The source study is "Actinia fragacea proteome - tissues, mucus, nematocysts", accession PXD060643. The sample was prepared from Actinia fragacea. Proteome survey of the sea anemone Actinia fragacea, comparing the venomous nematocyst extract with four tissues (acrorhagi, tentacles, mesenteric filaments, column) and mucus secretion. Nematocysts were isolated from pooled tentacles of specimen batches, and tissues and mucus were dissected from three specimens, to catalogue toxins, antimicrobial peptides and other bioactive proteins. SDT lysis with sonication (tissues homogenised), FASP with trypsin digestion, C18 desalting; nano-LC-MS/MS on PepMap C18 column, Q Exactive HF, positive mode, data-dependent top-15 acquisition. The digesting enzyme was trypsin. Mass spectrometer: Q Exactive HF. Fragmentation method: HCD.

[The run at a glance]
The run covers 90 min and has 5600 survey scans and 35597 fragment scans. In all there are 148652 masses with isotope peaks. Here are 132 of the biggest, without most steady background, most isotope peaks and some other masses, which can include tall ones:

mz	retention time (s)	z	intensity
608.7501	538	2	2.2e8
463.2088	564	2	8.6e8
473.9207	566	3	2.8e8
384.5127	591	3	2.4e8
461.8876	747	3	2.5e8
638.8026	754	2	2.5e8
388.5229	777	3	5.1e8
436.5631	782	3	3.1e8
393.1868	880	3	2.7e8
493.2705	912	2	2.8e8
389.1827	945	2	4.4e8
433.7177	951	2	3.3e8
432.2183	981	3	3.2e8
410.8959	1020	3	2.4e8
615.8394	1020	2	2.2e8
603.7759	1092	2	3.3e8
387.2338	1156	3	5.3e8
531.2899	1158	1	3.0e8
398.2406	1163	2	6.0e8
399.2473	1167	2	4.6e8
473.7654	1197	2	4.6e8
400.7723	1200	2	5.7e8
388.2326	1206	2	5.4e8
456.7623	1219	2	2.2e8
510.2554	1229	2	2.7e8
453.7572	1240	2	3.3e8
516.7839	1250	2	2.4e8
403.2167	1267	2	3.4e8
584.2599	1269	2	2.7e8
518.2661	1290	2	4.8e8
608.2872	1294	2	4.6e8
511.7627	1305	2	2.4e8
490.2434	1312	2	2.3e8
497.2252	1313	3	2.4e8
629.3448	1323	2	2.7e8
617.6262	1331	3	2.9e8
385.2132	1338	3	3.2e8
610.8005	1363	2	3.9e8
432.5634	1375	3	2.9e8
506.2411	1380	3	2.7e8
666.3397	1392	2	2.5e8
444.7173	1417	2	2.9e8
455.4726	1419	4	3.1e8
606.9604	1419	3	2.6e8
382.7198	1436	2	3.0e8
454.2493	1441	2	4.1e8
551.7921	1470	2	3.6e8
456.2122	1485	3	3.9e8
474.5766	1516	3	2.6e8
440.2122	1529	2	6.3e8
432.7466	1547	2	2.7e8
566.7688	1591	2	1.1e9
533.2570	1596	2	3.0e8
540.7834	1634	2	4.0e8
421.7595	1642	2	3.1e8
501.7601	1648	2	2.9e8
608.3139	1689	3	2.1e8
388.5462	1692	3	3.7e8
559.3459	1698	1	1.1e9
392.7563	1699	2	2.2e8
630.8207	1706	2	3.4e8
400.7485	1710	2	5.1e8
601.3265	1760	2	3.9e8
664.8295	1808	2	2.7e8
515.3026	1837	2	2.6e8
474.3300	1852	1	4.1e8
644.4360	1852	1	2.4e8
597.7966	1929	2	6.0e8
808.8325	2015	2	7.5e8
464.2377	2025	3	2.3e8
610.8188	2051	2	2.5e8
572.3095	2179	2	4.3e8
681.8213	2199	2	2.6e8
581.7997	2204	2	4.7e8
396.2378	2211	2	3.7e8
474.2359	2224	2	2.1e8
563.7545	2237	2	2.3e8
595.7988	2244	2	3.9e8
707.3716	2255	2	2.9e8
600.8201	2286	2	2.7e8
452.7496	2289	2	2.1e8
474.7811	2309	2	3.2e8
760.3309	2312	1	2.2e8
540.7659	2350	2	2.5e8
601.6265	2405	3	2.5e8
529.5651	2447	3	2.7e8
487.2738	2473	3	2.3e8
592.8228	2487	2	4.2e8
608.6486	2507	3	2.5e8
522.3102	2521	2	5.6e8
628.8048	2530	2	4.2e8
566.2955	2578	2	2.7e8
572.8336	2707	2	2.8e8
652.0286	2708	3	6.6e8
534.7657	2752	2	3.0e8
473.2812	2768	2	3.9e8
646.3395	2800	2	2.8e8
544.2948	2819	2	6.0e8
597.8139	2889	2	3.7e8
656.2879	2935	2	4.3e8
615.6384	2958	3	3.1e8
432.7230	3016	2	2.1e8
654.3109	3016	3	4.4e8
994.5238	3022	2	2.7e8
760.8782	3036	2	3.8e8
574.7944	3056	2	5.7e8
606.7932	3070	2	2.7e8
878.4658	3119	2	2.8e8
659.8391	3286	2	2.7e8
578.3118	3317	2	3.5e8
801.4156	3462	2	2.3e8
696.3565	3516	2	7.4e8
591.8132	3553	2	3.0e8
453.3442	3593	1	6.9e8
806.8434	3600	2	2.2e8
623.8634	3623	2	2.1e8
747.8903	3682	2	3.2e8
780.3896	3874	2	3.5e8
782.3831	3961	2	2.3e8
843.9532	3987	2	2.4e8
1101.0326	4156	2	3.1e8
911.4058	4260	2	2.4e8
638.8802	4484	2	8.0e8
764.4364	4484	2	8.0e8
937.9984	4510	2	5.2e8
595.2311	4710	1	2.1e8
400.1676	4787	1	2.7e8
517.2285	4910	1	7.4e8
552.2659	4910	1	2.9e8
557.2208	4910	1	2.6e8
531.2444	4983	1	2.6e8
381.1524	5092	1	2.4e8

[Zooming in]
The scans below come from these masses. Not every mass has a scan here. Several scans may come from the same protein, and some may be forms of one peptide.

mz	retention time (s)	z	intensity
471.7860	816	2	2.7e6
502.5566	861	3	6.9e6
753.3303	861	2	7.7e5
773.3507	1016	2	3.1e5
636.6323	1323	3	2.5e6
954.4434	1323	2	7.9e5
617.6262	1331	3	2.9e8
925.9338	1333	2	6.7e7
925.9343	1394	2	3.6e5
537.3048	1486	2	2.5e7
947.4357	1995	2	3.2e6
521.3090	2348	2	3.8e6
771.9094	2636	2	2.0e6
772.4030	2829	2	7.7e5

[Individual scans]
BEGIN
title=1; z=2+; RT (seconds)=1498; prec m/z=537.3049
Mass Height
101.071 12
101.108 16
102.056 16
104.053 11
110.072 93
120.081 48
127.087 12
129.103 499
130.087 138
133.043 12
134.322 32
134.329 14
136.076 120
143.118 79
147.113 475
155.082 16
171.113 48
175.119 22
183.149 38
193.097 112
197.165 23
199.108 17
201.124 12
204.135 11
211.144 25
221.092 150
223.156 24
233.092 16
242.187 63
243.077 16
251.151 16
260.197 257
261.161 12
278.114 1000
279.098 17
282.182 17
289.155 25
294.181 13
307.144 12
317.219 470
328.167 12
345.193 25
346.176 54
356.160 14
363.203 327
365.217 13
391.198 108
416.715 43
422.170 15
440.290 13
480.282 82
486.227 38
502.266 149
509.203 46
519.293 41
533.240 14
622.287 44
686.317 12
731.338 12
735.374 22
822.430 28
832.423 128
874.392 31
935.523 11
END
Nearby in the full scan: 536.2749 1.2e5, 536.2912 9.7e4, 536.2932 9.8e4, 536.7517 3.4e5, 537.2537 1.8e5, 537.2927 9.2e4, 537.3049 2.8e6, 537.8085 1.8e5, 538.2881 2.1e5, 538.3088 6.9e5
Proposed peptide: KIPLISC(cam)DK - very high
Source protein: Tumor protein p63-regulated gene 1-like protein isoform X1 (LOC116298775, A0A6P8I792, Actinia tenebrosa)
Fragment assignments: y1 147.113; y3 422.170; y4 509.203; y5 622.287; y6 735.374; y7 832.423; y7^2 416.715; b2 242.187; y1-H2O 129.103; y1-NH3 130.087; a1 101.108; imm. C(cam) 133.043

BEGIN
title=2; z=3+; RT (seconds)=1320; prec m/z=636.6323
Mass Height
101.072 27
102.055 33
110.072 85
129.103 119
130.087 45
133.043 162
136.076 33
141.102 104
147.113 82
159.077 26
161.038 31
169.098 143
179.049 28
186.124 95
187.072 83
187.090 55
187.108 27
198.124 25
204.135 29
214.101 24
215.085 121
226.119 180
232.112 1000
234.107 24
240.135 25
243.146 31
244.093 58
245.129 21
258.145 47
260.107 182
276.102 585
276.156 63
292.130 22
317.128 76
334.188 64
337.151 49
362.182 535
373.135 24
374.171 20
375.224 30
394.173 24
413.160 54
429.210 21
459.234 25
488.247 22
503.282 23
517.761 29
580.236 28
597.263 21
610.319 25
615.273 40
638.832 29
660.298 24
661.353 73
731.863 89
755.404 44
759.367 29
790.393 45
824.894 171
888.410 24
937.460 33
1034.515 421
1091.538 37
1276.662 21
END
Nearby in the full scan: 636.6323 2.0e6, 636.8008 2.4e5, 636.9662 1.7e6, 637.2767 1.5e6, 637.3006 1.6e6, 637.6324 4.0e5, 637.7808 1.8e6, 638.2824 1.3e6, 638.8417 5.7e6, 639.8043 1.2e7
Proposed peptide: C(cam)VGEGEGK(cam)PFEGTQVEK - high
Source protein: a variant or close relative of GFP-like non-fluorescent chromoprotein FP595 (LOC116287602, A0A6P8H3W9, Actinia tenebrosa)
Fragment assignments: y1 147.113; y2 276.156; y3 375.224; y4 503.282; y6 661.353; y7 790.393; y8 937.460; y9 1034.515; y9^2 517.761; y10^2 610.319; y11 1276.662; y11^2 638.832; y13^2 731.863; y15^2 824.894; b2 260.107; b3 317.128; y1-H2O 129.103; y1-NH3 130.087; y2-H2O 258.145; b11-H2O^2 615.273; a1 133.043; a2 232.112; int GT 159.077; int GE 187.072; int GK(cam) 243.146; int GEG 244.093; int PF 245.129; int GEGE 373.135; int PFE 374.171; int GEGK(cam) 429.210; int PFEGTQ 660.298; imm. Q 101.072; imm. E 102.055

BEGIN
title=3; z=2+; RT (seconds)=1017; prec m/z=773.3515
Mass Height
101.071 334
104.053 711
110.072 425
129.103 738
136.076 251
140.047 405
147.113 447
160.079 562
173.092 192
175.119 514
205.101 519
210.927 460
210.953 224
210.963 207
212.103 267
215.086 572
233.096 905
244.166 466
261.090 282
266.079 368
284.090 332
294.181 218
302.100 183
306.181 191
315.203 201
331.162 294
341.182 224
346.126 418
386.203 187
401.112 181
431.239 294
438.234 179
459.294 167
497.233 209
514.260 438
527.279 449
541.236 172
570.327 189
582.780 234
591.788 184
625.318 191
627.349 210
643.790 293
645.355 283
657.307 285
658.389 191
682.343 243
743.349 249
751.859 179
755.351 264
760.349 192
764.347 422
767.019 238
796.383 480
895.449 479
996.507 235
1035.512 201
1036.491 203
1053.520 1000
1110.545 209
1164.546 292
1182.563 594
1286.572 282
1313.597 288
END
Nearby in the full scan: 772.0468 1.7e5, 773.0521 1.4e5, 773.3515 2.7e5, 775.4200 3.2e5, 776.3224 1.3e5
Proposed peptide: MTMEGTVNGH(cam)HFK - moderate
Source protein: GFP-like non-fluorescent chromoprotein FP595 (LOC116287602, A0A6P8H3W9, Actinia tenebrosa), if the peptide is right
Fragment assignments: y1 147.113; y2 294.181; y3 431.239; y4 625.318; y5 682.343; y6 796.383; y7 895.449; y8 996.507; y9 1053.520; y10 1182.563; y10^2 591.788; y11 1313.597; y11^2 657.307; b2 233.096; y1-H2O 129.103; y9-H2O 1035.512; y9-NH3 1036.491; y10-H2O 1164.546; y10-H2O^2 582.780; b2-H2O 215.086; b3-H2O 346.126; a2 205.101; p-H2O^2 764.347; int ME 261.090; imm. M 104.053; imm. H 110.072

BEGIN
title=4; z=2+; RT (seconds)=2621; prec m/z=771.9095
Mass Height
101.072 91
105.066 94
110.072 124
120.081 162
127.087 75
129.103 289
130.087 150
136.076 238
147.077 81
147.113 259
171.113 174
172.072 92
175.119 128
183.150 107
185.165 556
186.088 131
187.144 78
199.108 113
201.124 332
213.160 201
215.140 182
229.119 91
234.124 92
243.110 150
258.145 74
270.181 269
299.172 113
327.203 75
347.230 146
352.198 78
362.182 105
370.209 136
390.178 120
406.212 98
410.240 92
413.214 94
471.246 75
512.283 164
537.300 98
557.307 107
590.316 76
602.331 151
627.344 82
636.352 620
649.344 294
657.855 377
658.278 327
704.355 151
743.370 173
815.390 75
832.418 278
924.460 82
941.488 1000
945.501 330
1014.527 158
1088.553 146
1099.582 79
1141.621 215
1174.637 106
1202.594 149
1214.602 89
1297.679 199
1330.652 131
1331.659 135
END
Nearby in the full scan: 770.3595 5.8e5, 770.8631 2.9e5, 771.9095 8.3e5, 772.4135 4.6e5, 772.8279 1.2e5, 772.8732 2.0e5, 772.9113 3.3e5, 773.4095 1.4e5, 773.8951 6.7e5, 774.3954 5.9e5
Proposed peptide: VIGANFPANGPVMQK - very high
Source protein: a variant or close relative of GFP-like non-fluorescent chromoprotein FP595 (LOC116287602, A0A6P8H3W9, Actinia tenebrosa)
Fragment assignments: y1 147.113; y3 406.212; y9^2 471.246; y10 1088.553; y11 1202.594; y13 1330.652; b2 213.160; b3 270.181; b6 602.331; b10 941.488; y1-H2O 129.103; y1-NH3 130.087; y2-NH3 258.145; b10-NH3 924.460; a2 185.165; int GAN 243.110; int GANF 390.178; imm. Q 101.072; imm. F 120.081; y13 iso1 1331.659

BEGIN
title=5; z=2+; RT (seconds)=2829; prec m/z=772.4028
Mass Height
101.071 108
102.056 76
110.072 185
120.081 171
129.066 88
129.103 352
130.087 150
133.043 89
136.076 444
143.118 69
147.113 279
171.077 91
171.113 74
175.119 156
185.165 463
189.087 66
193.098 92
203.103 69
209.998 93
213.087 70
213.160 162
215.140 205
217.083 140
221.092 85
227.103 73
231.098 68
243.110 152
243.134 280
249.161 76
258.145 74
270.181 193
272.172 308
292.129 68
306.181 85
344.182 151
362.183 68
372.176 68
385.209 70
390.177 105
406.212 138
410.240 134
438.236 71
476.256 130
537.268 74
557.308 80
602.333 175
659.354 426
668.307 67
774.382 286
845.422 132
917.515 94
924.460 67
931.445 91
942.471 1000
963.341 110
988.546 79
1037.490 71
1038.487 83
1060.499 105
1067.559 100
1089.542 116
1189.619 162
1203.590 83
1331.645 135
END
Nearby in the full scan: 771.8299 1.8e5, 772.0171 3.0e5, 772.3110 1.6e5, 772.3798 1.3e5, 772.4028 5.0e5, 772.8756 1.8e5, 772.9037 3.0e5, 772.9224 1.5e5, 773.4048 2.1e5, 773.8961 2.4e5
Compared with scan 4, the neutral mass is about 0.99 Da heavier. Recurring here: that scan's b2, b3, b6, y1 and y3. Shifted by that mass: that scan's b10 to 942.471, y10 to 1089.542, y11 to 1203.590, y13 to 1331.645.
Proposed peptide: VIGANFPAN(deam)GPVMQK - very high
Source protein: a variant or close relative of GFP-like non-fluorescent chromoprotein FP595 (LOC116287602, A0A6P8H3W9, Actinia tenebrosa)
Fragment assignments: y1 147.113; y3 406.212; y6 659.354; y7 774.382; y8 845.422; y10 1089.542; y11 1203.590; y13 1331.645; b2 213.160; b3 270.181; b6 602.333; b10 942.471; y1-H2O 129.103; y1-NH3 130.087; y2-NH3 258.145; b5-NH3 438.236; b10-H2O 924.460; a2 185.165; int GA 129.066; int IG-CO 143.118; int IG 171.113; int GAN 243.110; int GANF 390.177; int PAN(deam)GPV 537.268; imm. Q 101.071; imm. F 120.081

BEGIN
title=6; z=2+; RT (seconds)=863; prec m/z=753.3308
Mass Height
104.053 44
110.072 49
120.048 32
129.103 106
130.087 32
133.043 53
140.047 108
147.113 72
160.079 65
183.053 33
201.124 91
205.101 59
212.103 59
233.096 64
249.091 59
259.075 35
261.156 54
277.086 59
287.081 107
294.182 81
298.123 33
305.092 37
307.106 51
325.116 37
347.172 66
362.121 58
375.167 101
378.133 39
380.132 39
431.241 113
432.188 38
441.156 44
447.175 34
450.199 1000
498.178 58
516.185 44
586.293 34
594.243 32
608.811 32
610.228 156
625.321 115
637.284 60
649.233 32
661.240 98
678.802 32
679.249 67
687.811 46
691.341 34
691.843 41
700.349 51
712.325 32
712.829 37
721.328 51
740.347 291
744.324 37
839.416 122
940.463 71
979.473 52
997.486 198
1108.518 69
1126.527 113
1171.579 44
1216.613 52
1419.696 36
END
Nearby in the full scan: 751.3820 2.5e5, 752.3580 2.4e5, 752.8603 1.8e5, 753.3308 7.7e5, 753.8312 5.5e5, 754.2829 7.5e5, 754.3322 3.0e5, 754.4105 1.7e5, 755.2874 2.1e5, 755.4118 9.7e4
Proposed peptide: MTM(ox)EGTVN(deam)GHHFK - very high
Source protein: GFP-like non-fluorescent chromoprotein FP595 (LOC116287602, A0A6P8H3W9, Actinia tenebrosa)
Fragment assignments: y1 147.113; y2 294.182; y3 431.241; y5 625.321; y6 740.347; y7 839.416; y8 940.463; y9 997.486; y10 1126.527; y11^2 637.284; y12^2 687.811; b2 233.096; b3 380.132; y1-H2O 129.103; y1-NH3 130.087; y9-H2O 979.473; y10-H2O 1108.518; y12-H2O^2 678.802; b3-H2O 362.121; b6-H2O 649.233; a2 205.101; p-CH4SO^2 721.328; p-H2O^2 744.324; int TM(ox)E 378.133; int N(deam)GHH 447.175; imm. M 104.053; imm. H 110.072

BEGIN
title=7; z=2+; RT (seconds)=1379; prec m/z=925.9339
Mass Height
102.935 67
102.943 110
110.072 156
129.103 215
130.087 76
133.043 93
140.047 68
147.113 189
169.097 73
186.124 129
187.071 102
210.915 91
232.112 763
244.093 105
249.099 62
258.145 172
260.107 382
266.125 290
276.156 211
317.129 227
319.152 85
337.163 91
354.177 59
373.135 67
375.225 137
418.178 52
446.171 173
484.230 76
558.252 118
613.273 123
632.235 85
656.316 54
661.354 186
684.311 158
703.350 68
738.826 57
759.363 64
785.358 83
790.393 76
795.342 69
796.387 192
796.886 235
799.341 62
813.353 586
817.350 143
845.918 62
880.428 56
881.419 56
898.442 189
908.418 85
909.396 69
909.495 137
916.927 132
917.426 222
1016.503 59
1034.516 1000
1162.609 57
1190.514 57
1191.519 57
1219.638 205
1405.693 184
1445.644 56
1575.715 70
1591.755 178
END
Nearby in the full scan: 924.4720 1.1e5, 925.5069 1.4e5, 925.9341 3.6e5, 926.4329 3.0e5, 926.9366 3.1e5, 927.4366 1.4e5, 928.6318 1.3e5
Against scan 2, this peptide measures about 57.02 Da lighter. Recurring here: scan 2's b2, b3, y1, y2, y3, y6, y7 and y9. Moved by the same mass, divided by the ion's charge: scan 2's y11 to 1219.638, y13^2 to 703.350, y15^2 to 796.387.
Proposed peptide: C(cam)VGEGEGKPFEGTQVEK - very high
Source protein: a variant or close relative of GFP-like non-fluorescent chromoprotein FP595 (LOC116287602, A0A6P8H3W9, Actinia tenebrosa)
Fragment assignments: y1 147.113; y2 276.156; y3 375.225; y6 661.354; y7 790.393; y9 1034.516; y10 1162.609; y11 1219.638; y13 1405.693; y13^2 703.350; y15 1591.755; y15^2 796.387; y16^2 845.918; b2 260.107; b3 317.129; b4 446.171; b6 632.235; b8 817.350; b11 1190.514; b14^2 738.826; b15 1575.715; y1-H2O 129.103; y1-NH3 130.087; y2-H2O 258.145; y9-H2O 1016.503; y14-NH3^2 759.363; b8-H2O 799.341; a1 133.043; a2 232.112; a4 418.178; p-H2O^2 916.927; p-NH3^2 917.426; int GK 186.124; int GE 187.071; int GEG 244.093; int GEGE 373.135; y15^2 iso1 796.886; b11 iso1 1191.519

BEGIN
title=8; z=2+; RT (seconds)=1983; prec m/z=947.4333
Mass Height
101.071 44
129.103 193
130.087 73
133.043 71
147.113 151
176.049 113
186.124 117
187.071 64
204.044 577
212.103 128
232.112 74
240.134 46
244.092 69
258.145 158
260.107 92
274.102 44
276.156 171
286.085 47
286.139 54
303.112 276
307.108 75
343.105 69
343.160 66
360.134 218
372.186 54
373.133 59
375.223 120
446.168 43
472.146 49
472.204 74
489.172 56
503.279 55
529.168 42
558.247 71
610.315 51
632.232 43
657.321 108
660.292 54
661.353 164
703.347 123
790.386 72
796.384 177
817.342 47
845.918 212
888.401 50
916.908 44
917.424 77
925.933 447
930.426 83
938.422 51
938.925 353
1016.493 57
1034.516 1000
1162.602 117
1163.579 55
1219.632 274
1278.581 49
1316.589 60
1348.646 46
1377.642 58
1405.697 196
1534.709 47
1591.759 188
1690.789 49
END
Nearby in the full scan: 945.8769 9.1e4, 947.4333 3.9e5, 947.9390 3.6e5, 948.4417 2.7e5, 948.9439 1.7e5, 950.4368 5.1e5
Against scan 2, the neutral mass is about 14.02 Da lighter. Recurring here: that scan's y1, y2, y3, y4, y6, y7 and y9. Moved by the same mass: that scan's b3 to 303.112 (b2 here).
Proposed peptide: (carb)-C(cam)VGEGEGKPFEGTQVEK - high
Source protein: a variant or close relative of GFP-like non-fluorescent chromoprotein FP595 (LOC116287602, A0A6P8H3W9, Actinia tenebrosa)
Fragment assignments: y1 147.113; y2 276.156; y3 375.223; y4 503.279; y6 661.353; y7 790.386; y9 1034.516; y10 1162.602; y11 1219.632; y11^2 610.315; y13 1405.697; y13^2 703.347; y15 1591.759; y15^2 796.384; y16^2 845.918; b1 204.044; b2 303.112; b3 360.134; b4 489.172; y1-H2O 129.103; y1-NH3 130.087; y2-H2O 258.145; y9-H2O 1016.493; a1 176.049; p-H2O^2 938.422; p-NH3^2 938.925; int GK 186.124; int GE 187.071; int GEG 244.092; int VGE 286.139; int VGEG 343.160; int GEGK 372.186; int GEGE 373.133; imm. Q 101.071; imm. C(cam) 133.043

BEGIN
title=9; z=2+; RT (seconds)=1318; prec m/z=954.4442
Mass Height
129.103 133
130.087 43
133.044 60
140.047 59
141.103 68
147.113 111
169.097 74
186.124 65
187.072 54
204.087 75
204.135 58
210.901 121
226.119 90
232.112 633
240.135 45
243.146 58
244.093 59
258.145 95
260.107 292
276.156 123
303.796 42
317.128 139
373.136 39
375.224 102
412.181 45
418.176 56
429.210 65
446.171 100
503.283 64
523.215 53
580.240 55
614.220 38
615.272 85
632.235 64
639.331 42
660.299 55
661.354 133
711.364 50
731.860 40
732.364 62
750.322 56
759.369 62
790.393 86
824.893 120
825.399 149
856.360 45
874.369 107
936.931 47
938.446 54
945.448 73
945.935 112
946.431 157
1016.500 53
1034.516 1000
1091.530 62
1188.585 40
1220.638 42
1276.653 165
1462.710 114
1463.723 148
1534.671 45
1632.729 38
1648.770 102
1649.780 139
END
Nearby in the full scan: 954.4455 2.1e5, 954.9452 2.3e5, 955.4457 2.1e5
The same neutral mass as scan 2, at another charge and at about the same time. Shared peaks include scan 2's y3, y4, y6, y7, y9, y11, y13^2 and y15^2.
Proposed peptide: C(cam)VGEGEGK(cam)PFEGTQVEK - moderate
Source protein: a variant or close relative of GFP-like non-fluorescent chromoprotein FP595 (LOC116287602, A0A6P8H3W9, Actinia tenebrosa), if the peptide is right
Fragment assignments: y1 147.113; y2 276.156; y3 375.224; y4 503.283; y6 661.354; y7 790.393; y9 1034.516; y11 1276.653; y13 1462.710; y13^2 731.860; y15 1648.770; y15^2 824.893; b2 260.107; b3 317.128; b4 446.171; b6 632.235; b8 874.369; b15 1632.729; y1-H2O 129.103; y1-NH3 130.087; y2-H2O 258.145; y9-H2O 1016.500; b6-H2O 614.220; b8-H2O 856.360; b11-H2O^2 615.272; a1 133.044; a2 232.112; a4 418.176; p-H2O^2 945.448; p-NH3^2 945.935; int GE 187.072; int GK(cam) 243.146; int GEG 244.093; int GEGE 373.136; int GEGK(cam) 429.210; int PFEGTQ 660.299; y13^2 iso1 732.364; y15^2 iso1 825.399; p-NH3^2 iso1 946.431; y13 iso1 1463.723; y15 iso1 1649.780

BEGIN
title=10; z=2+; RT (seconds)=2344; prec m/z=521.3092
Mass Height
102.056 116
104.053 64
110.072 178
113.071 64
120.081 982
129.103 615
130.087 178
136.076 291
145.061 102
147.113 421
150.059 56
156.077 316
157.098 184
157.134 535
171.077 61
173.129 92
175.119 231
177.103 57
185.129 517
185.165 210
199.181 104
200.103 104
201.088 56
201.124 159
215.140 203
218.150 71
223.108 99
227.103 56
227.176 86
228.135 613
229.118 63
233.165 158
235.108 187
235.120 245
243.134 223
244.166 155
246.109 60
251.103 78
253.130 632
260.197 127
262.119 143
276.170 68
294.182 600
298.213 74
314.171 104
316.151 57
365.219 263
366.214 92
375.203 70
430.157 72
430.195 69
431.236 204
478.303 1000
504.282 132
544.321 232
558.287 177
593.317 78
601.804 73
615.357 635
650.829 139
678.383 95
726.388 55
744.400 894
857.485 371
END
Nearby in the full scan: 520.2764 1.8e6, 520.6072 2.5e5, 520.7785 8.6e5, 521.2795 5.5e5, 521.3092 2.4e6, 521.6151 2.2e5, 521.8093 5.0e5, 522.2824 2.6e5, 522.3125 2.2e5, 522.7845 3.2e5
Proposed peptide: ALIEAINAAR - very high
Source protein: Tumor protein p63-regulated gene 1-like protein isoform X1 (LOC116298775, A0A6P8I792, Actinia tenebrosa)
Fragment assignments: y1 175.119; y4 431.236; y5 544.321; y6 615.357; y7 744.400; y8 857.485; b2 185.129; b3 298.213; y7-H2O 726.388; a2 157.134; int IEA 314.171; imm. E 102.056

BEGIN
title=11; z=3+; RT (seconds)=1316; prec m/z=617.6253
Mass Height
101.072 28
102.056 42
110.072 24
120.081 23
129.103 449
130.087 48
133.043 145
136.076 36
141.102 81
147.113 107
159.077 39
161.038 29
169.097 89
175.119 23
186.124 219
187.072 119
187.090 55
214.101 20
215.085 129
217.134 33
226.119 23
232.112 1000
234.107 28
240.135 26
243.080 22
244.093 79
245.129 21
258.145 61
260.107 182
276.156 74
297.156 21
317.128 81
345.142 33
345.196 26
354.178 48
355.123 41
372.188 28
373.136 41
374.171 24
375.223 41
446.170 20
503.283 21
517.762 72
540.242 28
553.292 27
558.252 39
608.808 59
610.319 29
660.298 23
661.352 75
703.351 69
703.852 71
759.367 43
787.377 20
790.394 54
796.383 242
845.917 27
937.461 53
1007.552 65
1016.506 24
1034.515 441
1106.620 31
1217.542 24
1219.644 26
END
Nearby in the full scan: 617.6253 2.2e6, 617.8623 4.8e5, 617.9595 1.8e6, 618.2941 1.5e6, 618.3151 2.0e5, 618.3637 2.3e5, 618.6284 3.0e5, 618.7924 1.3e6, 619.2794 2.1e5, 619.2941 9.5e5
Same neutral mass as scan 7, in a different charge state. Recurring here: that scan's y2, y3, y6, y7, y9, y13^2, y15^2 and y16^2.
Proposed peptide: C(cam)VGEGEGKPFEGTQVEK - very high
Source protein: a variant or close relative of GFP-like non-fluorescent chromoprotein FP595 (LOC116287602, A0A6P8H3W9, Actinia tenebrosa)
Fragment assignments: y1 147.113; y2 276.156; y3 375.223; y4 503.283; y6 661.352; y7 790.394; y8 937.461; y9 1034.515; y9^2 517.762; y11^2 610.319; y13^2 703.351; y15^2 796.383; y16^2 845.917; b2 260.107; b3 317.128; b4 446.170; y1-H2O 129.103; y1-NH3 130.087; y2-H2O 258.145; y9-H2O 1016.506; y14-NH3^2 759.367; y15-H2O^2 787.377; a1 133.043; a2 232.112; int GT 159.077; int GK 186.124; int GE 187.072; int PF-CO 217.134; int GEG 244.093; int PF 245.129; int GEGK 372.188; int GEGE 373.136; int PFE 374.171; int PFEGTQ 660.298; imm. Q 101.072; imm. E 102.056; imm. F 120.081; y13^2 iso1 703.852

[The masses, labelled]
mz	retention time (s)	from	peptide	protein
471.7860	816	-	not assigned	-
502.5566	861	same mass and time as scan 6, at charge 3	MTM(ox)EGTVN(deam)GHHFK	GFP-like non-fluorescent chromoprotein FP595 (A0A6P8H3W9)
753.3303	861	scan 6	MTM(ox)EGTVN(deam)GHHFK	GFP-like non-fluorescent chromoprotein FP595 (A0A6P8H3W9)
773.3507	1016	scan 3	MTMEGTVNGH(cam)HFK (uncertain)	GFP-like non-fluorescent chromoprotein FP595 (A0A6P8H3W9), if the peptide is right
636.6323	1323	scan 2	C(cam)VGEGEGK(cam)PFEGTQVEK	a variant or close relative of GFP-like non-fluorescent chromoprotein FP595 (A0A6P8H3W9)
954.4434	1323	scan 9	C(cam)VGEGEGK(cam)PFEGTQVEK (uncertain)	a variant or close relative of GFP-like non-fluorescent chromoprotein FP595 (A0A6P8H3W9), if the peptide is right
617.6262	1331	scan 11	C(cam)VGEGEGKPFEGTQVEK	a variant or close relative of GFP-like non-fluorescent chromoprotein FP595 (A0A6P8H3W9)
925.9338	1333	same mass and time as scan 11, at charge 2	C(cam)VGEGEGKPFEGTQVEK	a variant or close relative of GFP-like non-fluorescent chromoprotein FP595 (A0A6P8H3W9)
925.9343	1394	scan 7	C(cam)VGEGEGKPFEGTQVEK	a variant or close relative of GFP-like non-fluorescent chromoprotein FP595 (A0A6P8H3W9)
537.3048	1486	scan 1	KIPLISC(cam)DK	Tumor protein p63-regulated gene 1-like protein isoform X1 (A0A6P8I792)
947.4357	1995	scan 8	(carb)-C(cam)VGEGEGKPFEGTQVEK	a variant or close relative of GFP-like non-fluorescent chromoprotein FP595 (A0A6P8H3W9)
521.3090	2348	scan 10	ALIEAINAAR	Tumor protein p63-regulated gene 1-like protein isoform X1 (A0A6P8I792)
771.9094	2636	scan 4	VIGANFPANGPVMQK	a variant or close relative of GFP-like non-fluorescent chromoprotein FP595 (A0A6P8H3W9)
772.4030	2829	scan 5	VIGANFPAN(deam)GPVMQK	a variant or close relative of GFP-like non-fluorescent chromoprotein FP595 (A0A6P8H3W9)

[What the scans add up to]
- Scans 1 and 10: 2 peptides of Tumor protein p63-regulated gene 1-like protein isoform X1 (LOC116298775, A0A6P8I792, Actinia tenebrosa). These scans cover residues 155-163 and 245-254 of its 302 residues.
- Scans 2, 4, 5, 6, 7, 8 and 11: 3 peptides of GFP-like non-fluorescent chromoprotein FP595 (LOC116287602, A0A6P8H3W9, Actinia tenebrosa) or of its close relatives. Scans 3 and 9 may belong here too.